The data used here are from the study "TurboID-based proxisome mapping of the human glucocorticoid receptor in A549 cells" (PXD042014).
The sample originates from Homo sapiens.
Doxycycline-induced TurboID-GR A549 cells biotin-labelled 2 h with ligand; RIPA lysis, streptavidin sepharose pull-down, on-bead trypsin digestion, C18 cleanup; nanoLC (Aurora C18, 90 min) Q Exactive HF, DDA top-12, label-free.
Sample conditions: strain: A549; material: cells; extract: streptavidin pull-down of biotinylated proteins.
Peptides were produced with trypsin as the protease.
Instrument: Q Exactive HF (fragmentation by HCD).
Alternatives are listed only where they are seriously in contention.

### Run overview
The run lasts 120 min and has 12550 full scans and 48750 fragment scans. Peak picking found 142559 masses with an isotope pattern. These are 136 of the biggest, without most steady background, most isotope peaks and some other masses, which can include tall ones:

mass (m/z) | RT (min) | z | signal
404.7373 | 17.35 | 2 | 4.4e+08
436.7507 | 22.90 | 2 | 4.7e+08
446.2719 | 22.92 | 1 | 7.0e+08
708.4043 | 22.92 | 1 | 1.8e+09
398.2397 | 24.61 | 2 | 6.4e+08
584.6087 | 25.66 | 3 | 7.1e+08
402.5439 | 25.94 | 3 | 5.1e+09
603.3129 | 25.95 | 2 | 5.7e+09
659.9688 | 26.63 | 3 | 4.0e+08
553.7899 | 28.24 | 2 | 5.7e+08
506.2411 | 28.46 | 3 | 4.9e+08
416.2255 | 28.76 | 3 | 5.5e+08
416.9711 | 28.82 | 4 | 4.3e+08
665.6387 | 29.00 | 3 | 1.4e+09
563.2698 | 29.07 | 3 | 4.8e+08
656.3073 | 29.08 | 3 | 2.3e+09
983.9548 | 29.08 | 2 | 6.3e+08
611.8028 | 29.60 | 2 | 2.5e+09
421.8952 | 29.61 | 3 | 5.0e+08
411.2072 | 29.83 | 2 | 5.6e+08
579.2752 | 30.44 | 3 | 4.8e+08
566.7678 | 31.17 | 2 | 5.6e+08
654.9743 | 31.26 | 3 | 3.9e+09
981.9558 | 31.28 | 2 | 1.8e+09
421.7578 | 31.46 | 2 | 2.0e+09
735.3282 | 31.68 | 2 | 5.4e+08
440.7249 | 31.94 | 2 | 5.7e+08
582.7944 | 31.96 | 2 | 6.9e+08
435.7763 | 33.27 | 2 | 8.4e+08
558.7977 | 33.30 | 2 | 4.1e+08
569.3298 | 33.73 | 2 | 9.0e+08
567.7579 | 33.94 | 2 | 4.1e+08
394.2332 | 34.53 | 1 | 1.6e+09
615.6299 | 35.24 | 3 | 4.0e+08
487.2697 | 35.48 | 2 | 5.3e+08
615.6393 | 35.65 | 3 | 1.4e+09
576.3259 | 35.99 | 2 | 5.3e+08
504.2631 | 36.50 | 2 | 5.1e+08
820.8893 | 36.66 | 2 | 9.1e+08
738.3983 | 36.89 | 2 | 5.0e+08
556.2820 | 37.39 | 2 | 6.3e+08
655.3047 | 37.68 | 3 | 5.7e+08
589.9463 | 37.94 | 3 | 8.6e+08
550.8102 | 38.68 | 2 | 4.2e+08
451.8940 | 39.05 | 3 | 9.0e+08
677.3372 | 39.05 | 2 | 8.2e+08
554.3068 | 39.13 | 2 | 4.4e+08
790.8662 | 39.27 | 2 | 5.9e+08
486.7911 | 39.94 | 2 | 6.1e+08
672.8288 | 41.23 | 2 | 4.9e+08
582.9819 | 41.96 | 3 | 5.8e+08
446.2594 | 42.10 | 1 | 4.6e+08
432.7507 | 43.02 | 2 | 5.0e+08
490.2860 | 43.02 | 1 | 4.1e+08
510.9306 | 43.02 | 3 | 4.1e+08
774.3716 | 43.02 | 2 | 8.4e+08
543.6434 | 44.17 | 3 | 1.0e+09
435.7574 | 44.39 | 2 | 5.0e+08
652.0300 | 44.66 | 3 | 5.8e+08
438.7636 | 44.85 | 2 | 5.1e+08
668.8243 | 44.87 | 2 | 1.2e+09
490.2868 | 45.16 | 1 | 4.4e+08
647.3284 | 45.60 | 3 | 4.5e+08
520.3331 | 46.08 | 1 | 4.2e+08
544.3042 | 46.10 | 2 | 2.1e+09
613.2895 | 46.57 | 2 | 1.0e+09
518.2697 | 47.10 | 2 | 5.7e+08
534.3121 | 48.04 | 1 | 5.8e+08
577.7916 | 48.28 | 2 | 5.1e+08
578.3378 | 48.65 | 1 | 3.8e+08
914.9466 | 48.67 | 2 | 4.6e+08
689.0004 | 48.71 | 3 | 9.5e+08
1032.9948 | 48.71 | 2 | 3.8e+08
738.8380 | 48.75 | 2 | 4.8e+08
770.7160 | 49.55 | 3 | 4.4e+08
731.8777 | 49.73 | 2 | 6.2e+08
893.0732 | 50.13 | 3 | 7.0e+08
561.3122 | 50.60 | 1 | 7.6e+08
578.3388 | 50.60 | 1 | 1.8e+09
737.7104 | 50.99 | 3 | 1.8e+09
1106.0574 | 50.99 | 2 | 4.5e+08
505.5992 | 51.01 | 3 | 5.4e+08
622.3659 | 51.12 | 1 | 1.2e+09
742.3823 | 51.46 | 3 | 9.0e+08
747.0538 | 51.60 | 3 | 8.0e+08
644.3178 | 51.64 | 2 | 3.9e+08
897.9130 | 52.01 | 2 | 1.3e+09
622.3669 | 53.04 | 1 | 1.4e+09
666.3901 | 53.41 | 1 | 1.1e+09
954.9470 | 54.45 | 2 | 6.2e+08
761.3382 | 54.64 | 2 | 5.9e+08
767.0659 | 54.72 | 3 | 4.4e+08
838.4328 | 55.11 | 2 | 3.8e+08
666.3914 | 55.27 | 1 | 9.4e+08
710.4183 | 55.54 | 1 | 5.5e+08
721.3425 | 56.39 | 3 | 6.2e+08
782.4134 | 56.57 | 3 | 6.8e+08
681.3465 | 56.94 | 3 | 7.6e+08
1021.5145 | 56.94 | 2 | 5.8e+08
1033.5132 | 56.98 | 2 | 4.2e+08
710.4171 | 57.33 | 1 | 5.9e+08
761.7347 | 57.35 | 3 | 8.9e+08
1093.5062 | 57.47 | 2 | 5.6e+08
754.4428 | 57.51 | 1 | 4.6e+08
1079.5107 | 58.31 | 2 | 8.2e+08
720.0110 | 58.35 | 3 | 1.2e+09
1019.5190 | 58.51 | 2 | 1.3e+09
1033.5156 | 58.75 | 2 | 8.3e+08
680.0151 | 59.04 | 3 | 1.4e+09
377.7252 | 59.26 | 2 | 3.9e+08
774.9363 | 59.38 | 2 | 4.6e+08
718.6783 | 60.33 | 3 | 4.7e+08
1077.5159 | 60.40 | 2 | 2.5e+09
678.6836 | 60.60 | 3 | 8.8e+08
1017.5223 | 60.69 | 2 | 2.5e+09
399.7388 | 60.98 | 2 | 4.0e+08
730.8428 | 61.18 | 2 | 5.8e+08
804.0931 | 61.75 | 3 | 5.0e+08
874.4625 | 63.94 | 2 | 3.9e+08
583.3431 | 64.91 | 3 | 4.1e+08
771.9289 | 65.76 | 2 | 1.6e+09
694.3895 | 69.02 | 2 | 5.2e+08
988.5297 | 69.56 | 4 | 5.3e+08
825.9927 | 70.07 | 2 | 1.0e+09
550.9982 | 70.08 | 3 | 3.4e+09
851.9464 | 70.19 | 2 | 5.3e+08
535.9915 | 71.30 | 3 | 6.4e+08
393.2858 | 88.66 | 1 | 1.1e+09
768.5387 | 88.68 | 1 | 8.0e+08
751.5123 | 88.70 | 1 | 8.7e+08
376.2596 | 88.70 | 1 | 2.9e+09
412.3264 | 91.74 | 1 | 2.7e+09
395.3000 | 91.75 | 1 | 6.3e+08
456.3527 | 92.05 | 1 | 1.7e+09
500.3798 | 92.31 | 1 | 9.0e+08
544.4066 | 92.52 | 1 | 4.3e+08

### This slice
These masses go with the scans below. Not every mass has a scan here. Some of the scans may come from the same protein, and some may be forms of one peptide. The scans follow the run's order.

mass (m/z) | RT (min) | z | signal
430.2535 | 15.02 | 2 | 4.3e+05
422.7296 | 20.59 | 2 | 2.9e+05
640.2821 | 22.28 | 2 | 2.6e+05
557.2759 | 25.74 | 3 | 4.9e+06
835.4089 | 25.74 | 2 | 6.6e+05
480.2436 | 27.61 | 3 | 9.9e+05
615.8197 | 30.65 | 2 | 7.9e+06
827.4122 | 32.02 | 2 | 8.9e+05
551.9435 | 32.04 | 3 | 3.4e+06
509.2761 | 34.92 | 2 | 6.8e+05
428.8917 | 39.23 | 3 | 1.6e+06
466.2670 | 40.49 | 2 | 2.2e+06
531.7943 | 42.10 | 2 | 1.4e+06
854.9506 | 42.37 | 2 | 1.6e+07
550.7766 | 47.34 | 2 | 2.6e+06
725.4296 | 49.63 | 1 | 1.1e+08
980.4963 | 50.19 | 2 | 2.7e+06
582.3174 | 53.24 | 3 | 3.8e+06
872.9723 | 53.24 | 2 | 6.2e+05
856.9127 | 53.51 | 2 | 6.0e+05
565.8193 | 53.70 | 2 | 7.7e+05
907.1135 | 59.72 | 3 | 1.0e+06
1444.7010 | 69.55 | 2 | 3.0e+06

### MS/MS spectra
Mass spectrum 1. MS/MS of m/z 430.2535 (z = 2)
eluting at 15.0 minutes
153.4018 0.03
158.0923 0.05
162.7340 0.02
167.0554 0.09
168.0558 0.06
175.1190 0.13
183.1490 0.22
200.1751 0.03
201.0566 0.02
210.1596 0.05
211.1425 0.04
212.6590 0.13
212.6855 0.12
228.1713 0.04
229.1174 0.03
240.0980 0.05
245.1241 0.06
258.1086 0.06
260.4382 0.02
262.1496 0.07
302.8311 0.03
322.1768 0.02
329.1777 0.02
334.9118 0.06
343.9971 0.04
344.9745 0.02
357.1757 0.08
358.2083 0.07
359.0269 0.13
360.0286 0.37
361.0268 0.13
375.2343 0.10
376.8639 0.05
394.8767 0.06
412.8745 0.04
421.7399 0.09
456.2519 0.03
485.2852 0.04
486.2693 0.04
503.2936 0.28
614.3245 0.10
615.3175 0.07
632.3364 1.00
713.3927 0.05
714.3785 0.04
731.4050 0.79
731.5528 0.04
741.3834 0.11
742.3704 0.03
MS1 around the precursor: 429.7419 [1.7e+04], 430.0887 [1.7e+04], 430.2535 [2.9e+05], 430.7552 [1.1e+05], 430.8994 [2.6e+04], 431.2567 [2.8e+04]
Marked peaks: 158.0923 = y1-NH3 | 175.1190 = y1 | 200.1751 = a2 | 210.1596 = b2-H2O | 211.1425 = b2-NH3 | 228.1713 = b2 | 229.1174 = VE internal | 240.0980 = EQ-H2O internal | 245.1241 = y2-NH3 | 258.1086 = EQ internal | 262.1496 = y2 | 357.1757 = VEQ internal | 358.2083 = y3-NH3 | 375.2343 = y3 | 421.7399 = precursor-NH3++ | 485.2852 = y4-H2O | 486.2693 = y4-NH3 | 503.2936 = y4 | 614.3245 = y5-H2O | 632.3364 = y5 | 713.3927 = y6-H2O | 714.3785 = y6-NH3 | 731.4050 = y6
Candidates:
#1 KVEQLSR	99%

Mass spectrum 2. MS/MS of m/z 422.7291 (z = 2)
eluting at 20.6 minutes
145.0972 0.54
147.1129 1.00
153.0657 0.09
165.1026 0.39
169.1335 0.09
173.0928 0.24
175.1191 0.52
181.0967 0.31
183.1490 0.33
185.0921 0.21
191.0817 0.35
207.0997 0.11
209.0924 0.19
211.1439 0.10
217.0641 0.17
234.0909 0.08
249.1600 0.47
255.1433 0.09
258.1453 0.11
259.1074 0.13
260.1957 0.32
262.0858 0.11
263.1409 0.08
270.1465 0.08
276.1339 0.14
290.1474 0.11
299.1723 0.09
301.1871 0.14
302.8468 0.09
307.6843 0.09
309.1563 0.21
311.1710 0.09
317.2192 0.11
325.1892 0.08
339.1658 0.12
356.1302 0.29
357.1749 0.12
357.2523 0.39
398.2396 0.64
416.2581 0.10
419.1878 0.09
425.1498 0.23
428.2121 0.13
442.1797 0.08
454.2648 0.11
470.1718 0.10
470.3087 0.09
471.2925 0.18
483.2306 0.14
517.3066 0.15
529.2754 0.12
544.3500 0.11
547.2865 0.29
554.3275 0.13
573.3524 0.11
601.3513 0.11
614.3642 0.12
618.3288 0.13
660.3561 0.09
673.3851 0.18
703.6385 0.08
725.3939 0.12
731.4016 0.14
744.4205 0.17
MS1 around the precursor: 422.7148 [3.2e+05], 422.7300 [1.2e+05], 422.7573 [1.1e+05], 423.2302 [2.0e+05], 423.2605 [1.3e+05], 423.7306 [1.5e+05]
Marked peaks: 175.1191 = y1 | 185.0921 = b2 | 290.1474 = y2 | 419.1878 = y3 | 529.2754 = y4-H2O | 547.2865 = y4 | 660.3561 = y5 | 731.4016 = y6
Candidates:
#1 (+42.01)-AALKEDR	90%

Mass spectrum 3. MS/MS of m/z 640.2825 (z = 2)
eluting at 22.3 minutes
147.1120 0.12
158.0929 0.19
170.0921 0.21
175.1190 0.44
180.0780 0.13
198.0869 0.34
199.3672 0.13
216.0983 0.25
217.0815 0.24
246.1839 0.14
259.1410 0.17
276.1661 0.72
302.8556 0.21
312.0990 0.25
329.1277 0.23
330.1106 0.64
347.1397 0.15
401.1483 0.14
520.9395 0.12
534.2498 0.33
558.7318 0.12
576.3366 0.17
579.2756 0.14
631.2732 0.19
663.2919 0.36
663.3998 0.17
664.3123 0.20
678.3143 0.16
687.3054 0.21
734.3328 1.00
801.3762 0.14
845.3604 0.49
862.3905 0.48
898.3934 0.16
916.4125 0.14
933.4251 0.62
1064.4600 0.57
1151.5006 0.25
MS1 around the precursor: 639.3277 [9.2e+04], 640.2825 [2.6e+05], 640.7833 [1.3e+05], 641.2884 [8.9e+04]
Marked peaks: 158.0929 = y1-NH3 | 175.1190 = y1 | 198.0869 = b2-H2O | 216.0983 = b2 | 259.1410 = y2-NH3 | 276.1661 = y2 | 329.1277 = b3-H2O | 330.1106 = b3-NH3 | 347.1397 = b3 | 401.1483 = b4-NH3 | 534.2498 = y4 | 631.2732 = precursor-H2O++ | 663.2919 = y5 | 734.3328 = y6 | 845.3604 = y7-NH3 | 862.3905 = y7 | 916.4125 = y8-NH3 | 933.4251 = y8 | 1064.4600 = y9 | 1151.5006 = y10
Candidates:
#1 QSMAQAEEETR	99%

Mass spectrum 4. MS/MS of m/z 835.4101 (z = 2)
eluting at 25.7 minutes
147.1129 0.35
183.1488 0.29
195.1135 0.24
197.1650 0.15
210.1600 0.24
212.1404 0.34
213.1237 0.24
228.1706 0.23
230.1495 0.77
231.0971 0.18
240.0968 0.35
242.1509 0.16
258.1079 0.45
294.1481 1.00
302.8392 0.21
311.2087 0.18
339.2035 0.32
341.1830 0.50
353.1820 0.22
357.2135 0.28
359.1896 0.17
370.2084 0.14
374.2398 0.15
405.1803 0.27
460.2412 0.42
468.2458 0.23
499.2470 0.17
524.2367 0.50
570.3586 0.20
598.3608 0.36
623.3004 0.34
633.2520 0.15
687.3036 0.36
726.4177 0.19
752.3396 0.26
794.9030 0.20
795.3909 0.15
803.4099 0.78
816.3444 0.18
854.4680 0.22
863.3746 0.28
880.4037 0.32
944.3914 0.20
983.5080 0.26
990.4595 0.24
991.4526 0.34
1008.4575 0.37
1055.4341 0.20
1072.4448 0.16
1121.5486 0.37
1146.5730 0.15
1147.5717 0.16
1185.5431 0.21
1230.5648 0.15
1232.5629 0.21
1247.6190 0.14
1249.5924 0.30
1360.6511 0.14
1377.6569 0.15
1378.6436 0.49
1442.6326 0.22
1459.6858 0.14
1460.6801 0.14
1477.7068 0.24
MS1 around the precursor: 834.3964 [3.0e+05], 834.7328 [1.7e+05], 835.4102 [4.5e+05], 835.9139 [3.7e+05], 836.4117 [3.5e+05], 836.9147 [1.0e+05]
Marked peaks: 147.1129 = y1 | 210.1600 = b2-H2O | 228.1706 = b2 | 230.1495 = y2-CH4SO | 294.1481 = y2 | 339.2035 = b3-H2O | 357.2135 = b3 | 359.1896 = y3-CH4SO | 370.2084 = QLQ internal | 405.1803 = y3-H2O | 460.2412 = y4-CH4SO | 468.2458 = b4-NH3 | 499.2470 = EQLQ internal | 524.2367 = y4 | 570.3586 = a5 | 598.3608 = b5 | 623.3004 = y5-CH4SO | 687.3036 = y5 | 726.4177 = b6 | 752.3396 = y6-CH4SO | 803.4099 = precursor-CH4SO++ | 816.3444 = y6 | 854.4680 = b7 | 880.4037 = y7-CH4SO | 944.3914 = y7 | 983.5080 = b8 | 1008.4575 = y8-CH4SO | 1055.4341 = y8-NH3 | 1072.4448 = y8 | 1121.5486 = y9-CH4SO | 1146.5730 = b9 | 1147.5717 = b9 13C | 1185.5431 = y9 | 1247.6190 = b10 | 1378.6436 = y11-CH4SO | 1442.6326 = y11 | 1477.7068 = y12-CH4SO
Candidates:
#1 KVEQLQQEYTEM(+15.99)K	99%

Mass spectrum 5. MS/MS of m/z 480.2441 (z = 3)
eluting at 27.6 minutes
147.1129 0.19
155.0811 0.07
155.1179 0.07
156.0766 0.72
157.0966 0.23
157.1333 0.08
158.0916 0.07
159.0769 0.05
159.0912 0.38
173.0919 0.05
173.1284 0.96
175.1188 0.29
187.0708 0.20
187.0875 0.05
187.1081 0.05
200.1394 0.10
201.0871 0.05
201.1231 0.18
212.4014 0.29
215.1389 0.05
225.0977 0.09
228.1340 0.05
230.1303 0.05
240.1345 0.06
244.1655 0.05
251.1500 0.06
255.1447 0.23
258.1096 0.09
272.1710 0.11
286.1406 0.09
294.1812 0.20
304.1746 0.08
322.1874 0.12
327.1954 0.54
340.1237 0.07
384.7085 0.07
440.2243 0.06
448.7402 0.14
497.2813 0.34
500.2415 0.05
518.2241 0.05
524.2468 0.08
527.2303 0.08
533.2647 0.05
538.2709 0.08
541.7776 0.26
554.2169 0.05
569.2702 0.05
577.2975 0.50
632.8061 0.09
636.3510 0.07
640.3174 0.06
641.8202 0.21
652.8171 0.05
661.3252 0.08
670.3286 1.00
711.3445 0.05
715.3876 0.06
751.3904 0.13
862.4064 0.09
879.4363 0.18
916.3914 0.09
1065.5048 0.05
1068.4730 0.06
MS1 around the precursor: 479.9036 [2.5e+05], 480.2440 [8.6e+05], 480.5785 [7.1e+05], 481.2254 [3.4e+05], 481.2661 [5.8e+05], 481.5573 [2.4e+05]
Marked peaks: 155.0811 = PG internal | 157.0966 = b2 | 158.0916 = y1-NH3 | 159.0769 = GE-CO internal | 159.0912 = W immonium | 173.0919 = EA-CO internal | 175.1188 = y1 | 187.0708 = GE internal | 201.0871 = EA internal | 255.1447 = y2-NH3 | 258.1096 = GEA internal | 272.1710 = y2 | 286.1406 = b3 | 327.1954 = y6++ | 384.7085 = y7++ | 440.2243 = y8-NH3++ | 448.7402 = y8++ | 497.2813 = y5 | 533.2647 = y9-NH3++ | 541.7776 = y9++ | 577.2975 = y10++ | 632.8061 = b12++ | 636.3510 = y6-NH3 | 641.8202 = y11++ | 661.3252 = y12-H2O++ | 670.3286 = y12++ | 751.3904 = y7-NH3 | 879.4363 = y8-NH3
Candidates:
#1 VGEAWQDRPGAPR	99%

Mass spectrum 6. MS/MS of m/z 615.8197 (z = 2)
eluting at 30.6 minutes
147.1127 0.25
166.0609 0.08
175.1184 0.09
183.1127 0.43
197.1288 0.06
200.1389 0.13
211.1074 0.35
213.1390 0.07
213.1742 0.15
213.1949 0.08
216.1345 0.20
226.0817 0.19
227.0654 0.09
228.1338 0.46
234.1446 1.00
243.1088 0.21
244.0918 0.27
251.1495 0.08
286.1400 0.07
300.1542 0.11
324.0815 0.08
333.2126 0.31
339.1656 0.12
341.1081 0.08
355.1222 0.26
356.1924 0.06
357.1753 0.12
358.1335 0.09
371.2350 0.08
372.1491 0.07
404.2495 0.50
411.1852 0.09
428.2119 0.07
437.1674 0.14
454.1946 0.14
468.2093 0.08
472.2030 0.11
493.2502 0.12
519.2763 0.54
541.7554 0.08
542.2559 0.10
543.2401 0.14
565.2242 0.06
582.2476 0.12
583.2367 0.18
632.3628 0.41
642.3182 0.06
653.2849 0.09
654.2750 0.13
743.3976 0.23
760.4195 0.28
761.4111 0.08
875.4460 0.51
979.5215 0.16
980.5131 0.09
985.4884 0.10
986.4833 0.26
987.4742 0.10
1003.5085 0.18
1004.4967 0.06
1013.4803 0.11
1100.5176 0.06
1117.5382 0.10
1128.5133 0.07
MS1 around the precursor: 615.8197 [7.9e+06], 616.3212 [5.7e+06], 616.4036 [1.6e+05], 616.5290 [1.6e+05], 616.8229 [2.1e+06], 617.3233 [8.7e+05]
Marked peaks: 147.1127 = y1 | 200.1389 = a2 | 211.1074 = b2-NH3 | 216.1345 = y2-H2O | 228.1338 = b2 | 234.1446 = y2 | 243.1088 = NQ internal | 244.0918 = QD internal | 286.1400 = DAV internal | 300.1542 = LDA internal | 333.2126 = y3 | 339.1656 = b3-NH3 | 356.1924 = b3 | 357.1753 = DQL internal | 358.1335 = NQD internal | 372.1491 = QDQ internal | 404.2495 = y4 | 428.2119 = QLDA internal | 454.1946 = b4-NH3 | 472.2030 = DQLD internal | 493.2502 = y9-H2O++ | 519.2763 = y5 | 582.2476 = b5-NH3 | 632.3628 = y6 | 743.3976 = y7-NH3 | 760.4195 = y7 | 875.4460 = y8 | 985.4884 = y9-H2O | 986.4833 = y9-NH3 | 1003.5085 = y9 | 1100.5176 = y10-NH3 | 1117.5382 = y10
Candidates:
#1 LNQDQLDAVSK	99%

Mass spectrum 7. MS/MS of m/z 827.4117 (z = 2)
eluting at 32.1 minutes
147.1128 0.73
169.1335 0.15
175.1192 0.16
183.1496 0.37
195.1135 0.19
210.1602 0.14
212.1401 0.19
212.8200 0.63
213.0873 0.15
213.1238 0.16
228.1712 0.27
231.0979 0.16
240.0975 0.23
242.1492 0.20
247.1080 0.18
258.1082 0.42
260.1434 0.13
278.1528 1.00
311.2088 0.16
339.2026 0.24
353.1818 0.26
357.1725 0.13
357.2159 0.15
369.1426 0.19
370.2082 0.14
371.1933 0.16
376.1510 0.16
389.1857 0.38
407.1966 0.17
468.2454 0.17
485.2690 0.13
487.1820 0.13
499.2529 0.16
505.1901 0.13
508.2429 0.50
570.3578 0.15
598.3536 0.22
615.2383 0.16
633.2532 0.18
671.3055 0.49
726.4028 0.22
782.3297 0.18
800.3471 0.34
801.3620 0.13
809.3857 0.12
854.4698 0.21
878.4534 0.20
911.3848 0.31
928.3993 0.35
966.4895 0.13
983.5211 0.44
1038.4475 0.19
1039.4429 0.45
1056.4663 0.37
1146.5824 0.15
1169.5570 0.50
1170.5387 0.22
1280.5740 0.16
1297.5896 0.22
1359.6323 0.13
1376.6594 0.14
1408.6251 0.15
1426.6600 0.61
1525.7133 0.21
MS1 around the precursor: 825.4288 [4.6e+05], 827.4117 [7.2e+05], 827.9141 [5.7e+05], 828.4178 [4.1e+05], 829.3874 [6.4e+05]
Relative to scan 4, the neutral mass is about 16.00 Da lighter. Shared peaks include that scan's b2, b3, b5, b6, b7, b8, b9 and y1. Shifted by that mass: that scan's y2 to 278.1528, y4 to 508.2429, y5 to 671.3055, y6 to 800.3471, y7 to 928.3993.
Marked peaks: 147.1128 = y1 | 210.1602 = b2-H2O | 213.0873 = TE-H2O internal | 228.1712 = b2 | 231.0979 = TE internal | 240.0975 = EQ-H2O internal | 242.1492 = QL internal | 258.1082 = EQ internal | 260.1434 = y2-H2O | 278.1528 = y2 | 339.2026 = b3-H2O | 353.1818 = EQL-H2O internal | 357.2159 = b3 | 370.2082 = QLQ internal | 371.1933 = EQL internal | 389.1857 = y3-H2O | 407.1966 = y3 | 468.2454 = b4-NH3 | 485.2690 = b4 | 499.2529 = EQLQ internal | 508.2429 = y4 | 570.3578 = a5 | 598.3536 = b5 | 671.3055 = y5 | 726.4028 = b6 | 782.3297 = y6-H2O | 800.3471 = y6 | 854.4698 = b7 | 911.3848 = y7-NH3 | 928.3993 = y7 | 966.4895 = b8-NH3 | 983.5211 = b8 | 1038.4475 = y8-H2O | 1039.4429 = y8-NH3 | 1056.4663 = y8 | 1146.5824 = b9 | 1169.5570 = y9 | 1280.5740 = y10-NH3 | 1297.5896 = y10 | 1359.6323 = b11-NH3 | 1376.6594 = b11 | 1408.6251 = y11-H2O | 1426.6600 = y11 | 1525.7133 = y12
Candidates:
#1 KVEQLQQEYTEMK	99%

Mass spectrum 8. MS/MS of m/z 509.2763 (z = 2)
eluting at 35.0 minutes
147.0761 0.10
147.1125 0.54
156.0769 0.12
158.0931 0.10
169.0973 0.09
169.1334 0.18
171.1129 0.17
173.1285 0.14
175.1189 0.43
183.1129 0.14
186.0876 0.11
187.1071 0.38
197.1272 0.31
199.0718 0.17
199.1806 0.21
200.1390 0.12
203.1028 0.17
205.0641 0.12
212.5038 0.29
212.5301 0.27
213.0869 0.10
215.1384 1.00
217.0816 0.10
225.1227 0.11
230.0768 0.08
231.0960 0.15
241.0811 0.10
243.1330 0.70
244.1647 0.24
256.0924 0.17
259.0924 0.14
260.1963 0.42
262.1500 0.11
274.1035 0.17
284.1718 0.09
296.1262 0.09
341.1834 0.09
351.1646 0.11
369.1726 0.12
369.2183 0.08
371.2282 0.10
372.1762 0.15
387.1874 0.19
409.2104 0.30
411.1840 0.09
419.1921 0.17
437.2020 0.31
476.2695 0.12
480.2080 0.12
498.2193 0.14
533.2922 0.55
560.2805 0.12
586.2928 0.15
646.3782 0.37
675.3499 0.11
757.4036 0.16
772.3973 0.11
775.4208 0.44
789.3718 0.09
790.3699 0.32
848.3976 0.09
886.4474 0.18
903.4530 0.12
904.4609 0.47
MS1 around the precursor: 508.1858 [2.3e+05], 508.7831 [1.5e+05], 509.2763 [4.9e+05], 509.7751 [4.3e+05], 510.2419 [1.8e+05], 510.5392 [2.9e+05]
Marked peaks: 147.1125 = y1 | 215.1384 = a2 | 225.1227 = b2-H2O | 243.1330 = b2 | 256.0924 = GSE-H2O internal | 260.1963 = y2 | 274.1035 = GSE internal | 371.2282 = y3-H2O | 372.1762 = b3 | 387.1874 = ELGS internal | 476.2695 = y4 | 533.2922 = y5 | 646.3782 = y6 | 757.4036 = y7-H2O | 775.4208 = y7 | 886.4474 = y8-H2O | 904.4609 = y8
Candidates:
#1 IEELGSELK	99%

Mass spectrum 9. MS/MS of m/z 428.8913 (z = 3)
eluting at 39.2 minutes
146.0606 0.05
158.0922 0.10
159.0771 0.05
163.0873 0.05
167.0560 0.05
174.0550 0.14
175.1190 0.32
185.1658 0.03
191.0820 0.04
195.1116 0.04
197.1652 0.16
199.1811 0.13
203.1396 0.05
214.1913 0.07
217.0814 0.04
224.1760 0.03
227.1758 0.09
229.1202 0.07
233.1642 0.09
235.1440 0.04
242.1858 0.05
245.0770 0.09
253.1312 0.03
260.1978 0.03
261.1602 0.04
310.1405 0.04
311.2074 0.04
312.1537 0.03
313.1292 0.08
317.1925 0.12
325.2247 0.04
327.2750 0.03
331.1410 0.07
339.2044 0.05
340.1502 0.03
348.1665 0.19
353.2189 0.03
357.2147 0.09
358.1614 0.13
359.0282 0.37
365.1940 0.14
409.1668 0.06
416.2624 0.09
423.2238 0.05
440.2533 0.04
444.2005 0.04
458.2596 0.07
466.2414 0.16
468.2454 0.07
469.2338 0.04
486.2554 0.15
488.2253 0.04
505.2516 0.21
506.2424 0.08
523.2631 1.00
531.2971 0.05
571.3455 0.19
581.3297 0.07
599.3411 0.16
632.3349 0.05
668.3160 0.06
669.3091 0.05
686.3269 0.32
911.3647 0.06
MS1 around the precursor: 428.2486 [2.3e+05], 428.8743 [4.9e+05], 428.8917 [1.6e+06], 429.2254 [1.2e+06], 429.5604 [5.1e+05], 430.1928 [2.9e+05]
Marked peaks: 158.0922 = y1-NH3 | 159.0771 = GT internal | 175.1190 = y1 | 214.1913 = a2 | 217.0814 = DE-CO internal | 224.1760 = b2-H2O | 229.1202 = LD internal | 242.1858 = b2 | 245.0770 = DE internal | 253.1312 = y4-H2O++ | 339.2044 = b3-H2O | 340.1502 = LDE-H2O internal | 348.1665 = y2-NH3 | 357.2147 = b3 | 358.1614 = LDE internal | 365.1940 = y2 | 458.2596 = a4 | 466.2414 = y3 | 468.2454 = b4-H2O | 469.2338 = b4-NH3 | 486.2554 = b4 | 505.2516 = y4-H2O | 523.2631 = y4 | 571.3455 = a5 | 581.3297 = b5-H2O | 599.3411 = b5 | 668.3160 = y5-H2O | 686.3269 = y5
Candidates:
#1 KLDELYGTW(+3.99)R	90%

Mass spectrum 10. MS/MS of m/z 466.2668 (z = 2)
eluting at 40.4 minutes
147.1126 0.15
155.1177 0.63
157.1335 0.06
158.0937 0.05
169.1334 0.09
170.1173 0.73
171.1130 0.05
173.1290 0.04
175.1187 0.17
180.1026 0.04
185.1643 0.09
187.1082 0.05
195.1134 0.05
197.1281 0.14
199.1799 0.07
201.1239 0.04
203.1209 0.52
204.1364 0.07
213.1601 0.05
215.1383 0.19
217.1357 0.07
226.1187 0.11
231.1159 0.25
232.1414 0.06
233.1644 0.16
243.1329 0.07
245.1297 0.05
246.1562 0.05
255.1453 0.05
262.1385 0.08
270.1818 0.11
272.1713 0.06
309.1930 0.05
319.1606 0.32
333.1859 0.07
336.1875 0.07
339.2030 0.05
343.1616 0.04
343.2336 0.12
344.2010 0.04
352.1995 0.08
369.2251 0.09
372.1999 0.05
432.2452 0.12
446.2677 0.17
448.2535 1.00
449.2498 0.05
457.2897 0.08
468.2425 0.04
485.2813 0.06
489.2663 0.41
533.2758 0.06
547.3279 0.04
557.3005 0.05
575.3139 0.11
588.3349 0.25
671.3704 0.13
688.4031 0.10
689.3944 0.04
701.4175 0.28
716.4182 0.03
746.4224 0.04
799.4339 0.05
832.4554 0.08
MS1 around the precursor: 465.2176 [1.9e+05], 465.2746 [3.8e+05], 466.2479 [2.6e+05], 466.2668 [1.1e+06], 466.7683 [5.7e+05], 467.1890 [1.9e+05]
Marked peaks: 147.1126 = y1 | 203.1209 = a2 | 231.1159 = b2 | 262.1385 = y2 | 270.1818 = LVG internal | 319.1606 = y3 | 343.1616 = GIGD internal | 344.2010 = b3 | 432.2452 = y4 | 489.2663 = y5 | 588.3349 = y6 | 701.4175 = y7 | 832.4554 = y8
Candidates:
#1 VMLVGIGDK	99%

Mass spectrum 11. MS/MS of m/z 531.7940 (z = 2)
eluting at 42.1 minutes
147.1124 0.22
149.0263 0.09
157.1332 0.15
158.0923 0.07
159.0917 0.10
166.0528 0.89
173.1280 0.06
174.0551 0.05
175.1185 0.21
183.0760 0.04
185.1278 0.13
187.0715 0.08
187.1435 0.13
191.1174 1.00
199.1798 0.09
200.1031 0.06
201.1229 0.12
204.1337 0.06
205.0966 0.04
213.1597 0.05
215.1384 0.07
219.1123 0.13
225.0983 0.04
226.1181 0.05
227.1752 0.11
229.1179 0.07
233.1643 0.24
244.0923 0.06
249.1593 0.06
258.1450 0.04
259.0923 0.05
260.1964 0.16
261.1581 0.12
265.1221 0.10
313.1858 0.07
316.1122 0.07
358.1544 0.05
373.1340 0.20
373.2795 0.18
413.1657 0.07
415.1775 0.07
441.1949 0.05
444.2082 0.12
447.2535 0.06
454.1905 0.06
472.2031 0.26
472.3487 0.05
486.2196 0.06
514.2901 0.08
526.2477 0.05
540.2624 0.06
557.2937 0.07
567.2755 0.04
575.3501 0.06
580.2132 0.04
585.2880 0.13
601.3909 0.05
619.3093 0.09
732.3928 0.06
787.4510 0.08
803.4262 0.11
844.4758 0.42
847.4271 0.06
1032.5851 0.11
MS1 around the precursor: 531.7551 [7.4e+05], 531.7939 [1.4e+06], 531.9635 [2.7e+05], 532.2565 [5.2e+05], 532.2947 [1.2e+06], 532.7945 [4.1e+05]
Marked peaks: 147.1124 = y1 | 191.1174 = a2 | 219.1123 = b2 | 244.0923 = GGE internal | 260.1964 = y2 | 316.1122 = GEE internal | 373.1340 = GGEE internal | 373.2795 = y3 | 472.3487 = y4 | 601.3909 = y5 | 787.4510 = y7 | 844.4758 = y8
Candidates:
#1 AFGGEEVILK	99%

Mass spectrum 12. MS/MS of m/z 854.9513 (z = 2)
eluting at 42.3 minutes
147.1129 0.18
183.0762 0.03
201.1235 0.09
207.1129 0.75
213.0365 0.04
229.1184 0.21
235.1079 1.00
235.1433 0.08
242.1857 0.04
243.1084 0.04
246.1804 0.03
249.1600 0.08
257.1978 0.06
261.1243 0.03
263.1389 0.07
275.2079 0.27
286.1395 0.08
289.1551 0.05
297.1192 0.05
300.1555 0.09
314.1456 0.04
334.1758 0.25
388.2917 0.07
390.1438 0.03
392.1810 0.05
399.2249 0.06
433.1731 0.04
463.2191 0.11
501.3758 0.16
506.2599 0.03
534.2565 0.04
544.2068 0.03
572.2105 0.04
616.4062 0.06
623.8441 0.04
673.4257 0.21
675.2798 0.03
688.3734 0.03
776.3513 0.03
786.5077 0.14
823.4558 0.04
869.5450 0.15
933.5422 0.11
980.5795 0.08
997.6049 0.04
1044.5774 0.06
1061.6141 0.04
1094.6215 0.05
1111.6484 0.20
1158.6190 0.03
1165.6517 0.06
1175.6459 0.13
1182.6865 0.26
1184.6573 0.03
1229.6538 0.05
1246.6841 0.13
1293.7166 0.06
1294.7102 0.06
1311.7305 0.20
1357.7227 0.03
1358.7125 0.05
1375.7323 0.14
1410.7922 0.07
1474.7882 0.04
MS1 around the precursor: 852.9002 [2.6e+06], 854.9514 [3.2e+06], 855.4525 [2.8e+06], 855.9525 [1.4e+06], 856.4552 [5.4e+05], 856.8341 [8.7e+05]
Marked peaks: -
Candidates: no reliable match

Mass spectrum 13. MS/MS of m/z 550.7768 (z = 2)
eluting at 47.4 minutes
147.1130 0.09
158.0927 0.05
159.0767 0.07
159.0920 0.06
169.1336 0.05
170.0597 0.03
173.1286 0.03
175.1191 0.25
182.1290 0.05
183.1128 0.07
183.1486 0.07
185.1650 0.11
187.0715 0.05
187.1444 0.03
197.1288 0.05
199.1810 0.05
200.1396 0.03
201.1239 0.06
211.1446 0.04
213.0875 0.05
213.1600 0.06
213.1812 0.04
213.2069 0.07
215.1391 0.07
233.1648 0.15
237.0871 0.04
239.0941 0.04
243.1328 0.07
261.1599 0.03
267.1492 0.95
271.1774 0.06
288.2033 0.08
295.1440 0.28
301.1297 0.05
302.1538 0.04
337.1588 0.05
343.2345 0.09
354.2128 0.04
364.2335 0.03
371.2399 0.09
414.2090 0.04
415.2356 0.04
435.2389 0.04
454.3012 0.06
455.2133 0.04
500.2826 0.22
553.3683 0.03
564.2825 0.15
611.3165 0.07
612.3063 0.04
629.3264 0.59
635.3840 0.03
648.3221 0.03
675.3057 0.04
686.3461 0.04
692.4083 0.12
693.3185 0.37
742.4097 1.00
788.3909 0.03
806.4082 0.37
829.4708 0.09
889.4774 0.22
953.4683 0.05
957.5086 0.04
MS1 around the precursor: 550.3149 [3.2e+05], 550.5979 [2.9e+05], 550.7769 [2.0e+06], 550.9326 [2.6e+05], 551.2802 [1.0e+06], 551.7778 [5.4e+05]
Marked peaks: 158.0927 = y1-NH3 | 175.1191 = y1 | 267.1492 = a2 | 271.1774 = y2-NH3 | 288.2033 = y2 | 295.1440 = b2 | 371.2399 = y3-CH4SO | 435.2389 = y3 | 500.2826 = y4-CH4SO | 564.2825 = y4 | 629.3264 = y5-CH4SO | 693.3185 = y5 | 742.4097 = y6-CH4SO | 788.3909 = y6-H2O | 806.4082 = y6 | 889.4774 = y7-CH4SO | 953.4683 = y7
Candidates:
#1 FFIEEM(+15.99)IR	99%

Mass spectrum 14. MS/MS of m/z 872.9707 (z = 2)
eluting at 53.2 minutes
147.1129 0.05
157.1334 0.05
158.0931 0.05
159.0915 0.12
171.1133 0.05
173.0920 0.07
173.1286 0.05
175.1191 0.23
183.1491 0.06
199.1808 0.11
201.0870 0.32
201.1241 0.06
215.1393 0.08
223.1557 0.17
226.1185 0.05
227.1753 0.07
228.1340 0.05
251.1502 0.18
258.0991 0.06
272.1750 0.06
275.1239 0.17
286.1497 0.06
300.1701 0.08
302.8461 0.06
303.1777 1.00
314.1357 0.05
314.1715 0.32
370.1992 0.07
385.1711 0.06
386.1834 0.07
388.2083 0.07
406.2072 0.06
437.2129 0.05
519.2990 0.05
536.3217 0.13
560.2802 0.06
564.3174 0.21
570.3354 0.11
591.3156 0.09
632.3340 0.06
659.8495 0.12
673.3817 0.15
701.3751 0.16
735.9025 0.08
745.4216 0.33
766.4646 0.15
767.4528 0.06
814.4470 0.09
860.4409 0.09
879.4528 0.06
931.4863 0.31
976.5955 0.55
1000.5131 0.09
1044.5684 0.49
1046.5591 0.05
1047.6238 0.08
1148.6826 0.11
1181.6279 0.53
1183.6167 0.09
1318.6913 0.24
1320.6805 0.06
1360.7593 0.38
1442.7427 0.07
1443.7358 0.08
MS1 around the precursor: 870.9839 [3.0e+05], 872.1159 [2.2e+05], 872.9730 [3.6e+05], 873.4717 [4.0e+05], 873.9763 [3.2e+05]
Marked peaks: 158.0931 = y1-NH3 | 173.0920 = a2 | 175.1191 = y1 | 199.1808 = II-CO internal | 201.0870 = b2 | 215.1393 = LT internal | 223.1557 = IH-CO internal | 227.1753 = II internal | 251.1502 = IH internal | 275.1239 = HH internal | 286.1497 = y2-NH3 | 303.1777 = y2 | 314.1715 = b3 | 388.2083 = IHH internal | 437.2129 = HLAD internal | 536.3217 = a5 | 564.3174 = b5 | 591.3156 = y10++ | 632.3340 = y5 | 659.8495 = y11++ | 673.3817 = a6 | 701.3751 = b6 | 745.4216 = y6 | 814.4470 = b7 | 860.4409 = y7 | 931.4863 = y8 | 1000.5131 = b9 | 1044.5684 = y9 | 1181.6279 = y10 | 1318.6913 = y11 | 1442.7427 = b13 | 1443.7358 = b13 13C
Candidates:
#1 AEIIHHLADLLTDQR	99%

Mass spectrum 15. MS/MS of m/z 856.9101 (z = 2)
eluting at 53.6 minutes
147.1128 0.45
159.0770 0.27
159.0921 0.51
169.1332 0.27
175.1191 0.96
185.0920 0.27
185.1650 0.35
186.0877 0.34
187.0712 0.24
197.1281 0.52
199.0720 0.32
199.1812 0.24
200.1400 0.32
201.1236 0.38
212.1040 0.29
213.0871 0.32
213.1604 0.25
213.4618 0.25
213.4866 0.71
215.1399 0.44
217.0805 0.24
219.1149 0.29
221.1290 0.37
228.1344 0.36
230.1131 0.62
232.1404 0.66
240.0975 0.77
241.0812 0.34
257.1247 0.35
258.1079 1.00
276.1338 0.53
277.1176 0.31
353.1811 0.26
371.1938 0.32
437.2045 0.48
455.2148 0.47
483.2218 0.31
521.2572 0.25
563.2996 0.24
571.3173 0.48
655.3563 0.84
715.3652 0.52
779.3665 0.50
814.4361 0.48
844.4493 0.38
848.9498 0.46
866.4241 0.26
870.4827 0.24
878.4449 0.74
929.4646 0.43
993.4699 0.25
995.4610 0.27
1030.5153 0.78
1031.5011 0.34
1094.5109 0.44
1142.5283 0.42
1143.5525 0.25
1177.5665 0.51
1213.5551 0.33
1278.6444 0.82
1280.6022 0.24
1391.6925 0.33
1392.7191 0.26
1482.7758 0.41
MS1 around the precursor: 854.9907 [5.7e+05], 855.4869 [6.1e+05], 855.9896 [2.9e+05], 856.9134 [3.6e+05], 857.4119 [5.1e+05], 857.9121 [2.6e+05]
Marked peaks: 175.1191 = y1 | 230.1131 = a2 | 240.0975 = b2-H2O | 241.0812 = b2-NH3 | 258.1079 = b2 | 353.1811 = b3-H2O | 371.1938 = b3 | 455.2148 = b4-NH3 | 563.2996 = y4 | 779.3665 = y6 | 878.4449 = y7 | 993.4699 = y8 | 1030.5153 = y9-CH4SO | 1094.5109 = y9 | 1278.6444 = y11-CH4SO | 1391.6925 = b12
Candidates:
#1 QEITFTDVSEQLM(+15.99)R	99%

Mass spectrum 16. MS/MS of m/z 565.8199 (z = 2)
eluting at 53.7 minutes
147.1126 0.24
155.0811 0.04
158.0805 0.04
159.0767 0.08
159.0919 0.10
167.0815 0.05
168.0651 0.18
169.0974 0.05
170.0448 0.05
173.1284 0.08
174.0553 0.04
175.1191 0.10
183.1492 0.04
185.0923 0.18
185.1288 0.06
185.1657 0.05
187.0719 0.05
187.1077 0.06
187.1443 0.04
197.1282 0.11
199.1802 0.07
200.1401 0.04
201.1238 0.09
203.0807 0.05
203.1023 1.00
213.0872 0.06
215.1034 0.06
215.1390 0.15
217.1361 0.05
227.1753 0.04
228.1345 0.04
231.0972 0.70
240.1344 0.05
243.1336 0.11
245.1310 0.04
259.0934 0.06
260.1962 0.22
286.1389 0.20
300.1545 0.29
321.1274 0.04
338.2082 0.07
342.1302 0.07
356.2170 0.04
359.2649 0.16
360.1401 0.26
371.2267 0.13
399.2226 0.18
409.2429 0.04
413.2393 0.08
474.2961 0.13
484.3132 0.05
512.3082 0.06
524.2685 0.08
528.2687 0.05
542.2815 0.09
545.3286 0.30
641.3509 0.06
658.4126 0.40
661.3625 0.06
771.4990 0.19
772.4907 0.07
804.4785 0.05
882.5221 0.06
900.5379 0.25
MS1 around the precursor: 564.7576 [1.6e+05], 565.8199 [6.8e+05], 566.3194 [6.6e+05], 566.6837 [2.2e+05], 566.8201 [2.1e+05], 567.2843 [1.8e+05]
Marked peaks: 147.1126 = y1 | 159.0767 = AD-CO internal | 185.1288 = LA internal | 187.0719 = AD internal | 187.1077 = DV-CO internal | 199.1802 = IL-CO internal | 203.1023 = a2 | 213.0872 = b2-H2O | 215.1034 = DV internal | 215.1390 = EI-CO internal | 227.1753 = IL internal | 231.0972 = b2 | 243.1336 = EI internal | 259.0934 = EE internal | 260.1962 = y2 | 286.1389 = ADV internal | 300.1545 = LAD internal | 338.2082 = EIL-H2O internal | 342.1302 = b3-H2O | 356.2170 = EIL internal | 359.2649 = y3 | 360.1401 = b3 | 399.2226 = LADV internal | 413.2393 = ILAD internal | 474.2961 = y4 | 545.3286 = y5 | 658.4126 = y6 | 771.4990 = y7 | 882.5221 = y8-H2O | 900.5379 = y8
Candidates:
#1 TEEILADVLK	99%

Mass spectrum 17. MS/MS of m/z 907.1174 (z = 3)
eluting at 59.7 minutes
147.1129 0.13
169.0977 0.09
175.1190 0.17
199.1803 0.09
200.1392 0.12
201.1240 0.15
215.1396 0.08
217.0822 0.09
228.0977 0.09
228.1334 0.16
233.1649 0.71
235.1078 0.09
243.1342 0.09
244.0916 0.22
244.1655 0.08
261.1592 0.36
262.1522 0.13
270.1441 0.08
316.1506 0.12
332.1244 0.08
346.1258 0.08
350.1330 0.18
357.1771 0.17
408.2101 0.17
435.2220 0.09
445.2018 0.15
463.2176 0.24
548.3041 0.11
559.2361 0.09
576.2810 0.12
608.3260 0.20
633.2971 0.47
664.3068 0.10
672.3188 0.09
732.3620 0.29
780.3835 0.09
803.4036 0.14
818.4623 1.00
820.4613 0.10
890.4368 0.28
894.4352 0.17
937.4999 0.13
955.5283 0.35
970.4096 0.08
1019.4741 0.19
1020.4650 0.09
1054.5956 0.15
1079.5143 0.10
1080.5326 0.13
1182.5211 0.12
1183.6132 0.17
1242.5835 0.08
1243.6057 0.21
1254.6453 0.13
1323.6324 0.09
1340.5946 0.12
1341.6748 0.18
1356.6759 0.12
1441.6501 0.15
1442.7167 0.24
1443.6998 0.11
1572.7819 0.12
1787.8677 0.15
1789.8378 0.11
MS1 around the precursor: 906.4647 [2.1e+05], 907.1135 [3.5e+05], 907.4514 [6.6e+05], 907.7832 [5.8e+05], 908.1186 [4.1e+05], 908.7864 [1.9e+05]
Marked peaks: 147.1129 = y1 | 200.1392 = NI-CO internal | 201.1240 = IS internal | 215.1396 = IE-CO internal | 217.0822 = SE internal | 228.1334 = NI internal | 233.1649 = a2 | 235.1078 = FS internal | 243.1342 = IE internal | 244.0916 = EN internal | 261.1592 = b2 | 316.1506 = SDI internal | 332.1244 = FSD-H2O internal | 346.1258 = SEE internal | 350.1330 = FSD internal | 357.1771 = IEN internal | 408.2101 = y4 | 435.2220 = a4 | 445.2018 = b4-H2O | 463.2176 = b4 | 608.3260 = y6 | 818.4623 = y8 | 894.4352 = y17++ | 937.4999 = y9-H2O | 955.5283 = y9 | 1054.5956 = y10 | 1183.6132 = y11 | 1243.6057 = b23++ | 1787.8677 = y17
Candidates:
#1 LFSDIENISEETSAEVHPISLSSSK	99%

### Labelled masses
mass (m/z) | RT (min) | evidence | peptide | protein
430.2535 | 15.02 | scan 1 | KVEQLSR | CEBPB
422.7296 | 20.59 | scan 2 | (+42.01)-AALKEDR | ELL
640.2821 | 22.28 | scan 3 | QSMAQAEEETR | ELL
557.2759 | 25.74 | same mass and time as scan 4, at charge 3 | KVEQLQQEYTEM(+15.99)K | TRIM25
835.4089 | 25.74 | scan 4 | KVEQLQQEYTEM(+15.99)K | TRIM25
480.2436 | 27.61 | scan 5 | VGEAWQDRPGAPR | ZNF185
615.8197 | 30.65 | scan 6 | LNQDQLDAVSK | CAPRIN1
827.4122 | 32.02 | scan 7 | KVEQLQQEYTEMK | TRIM25
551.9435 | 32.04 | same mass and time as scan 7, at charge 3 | KVEQLQQEYTEMK | TRIM25
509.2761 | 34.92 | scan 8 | IEELGSELK | POLA2
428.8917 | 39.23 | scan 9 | KLDELYGTW(+3.99)R | RPL4
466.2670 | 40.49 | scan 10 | VMLVGIGDK | ATP5F1C
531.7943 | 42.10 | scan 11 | AFGGEEVILK | ZNF318
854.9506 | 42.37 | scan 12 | unassigned | -
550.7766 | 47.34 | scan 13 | FFIEEM(+15.99)IR | GALE
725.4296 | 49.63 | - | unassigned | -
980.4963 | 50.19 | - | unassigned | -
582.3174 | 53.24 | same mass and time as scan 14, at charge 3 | AEIIHHLADLLTDQR | ALDH18A1
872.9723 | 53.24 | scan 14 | AEIIHHLADLLTDQR | ALDH18A1
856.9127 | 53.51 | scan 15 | QEITFTDVSEQLM(+15.99)R | ZNF148
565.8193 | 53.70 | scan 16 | TEEILADVLK | EIF6
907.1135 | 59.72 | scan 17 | LFSDIENISEETSAEVHPISLSSSK | BRCA2
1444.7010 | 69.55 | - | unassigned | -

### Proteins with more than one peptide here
- Scans 2 and 3: 2 peptides of RNA polymerase II elongation factor ELL (ELL, P55199). These scans cover residues 2-8 and 132-142 of its 621 residues.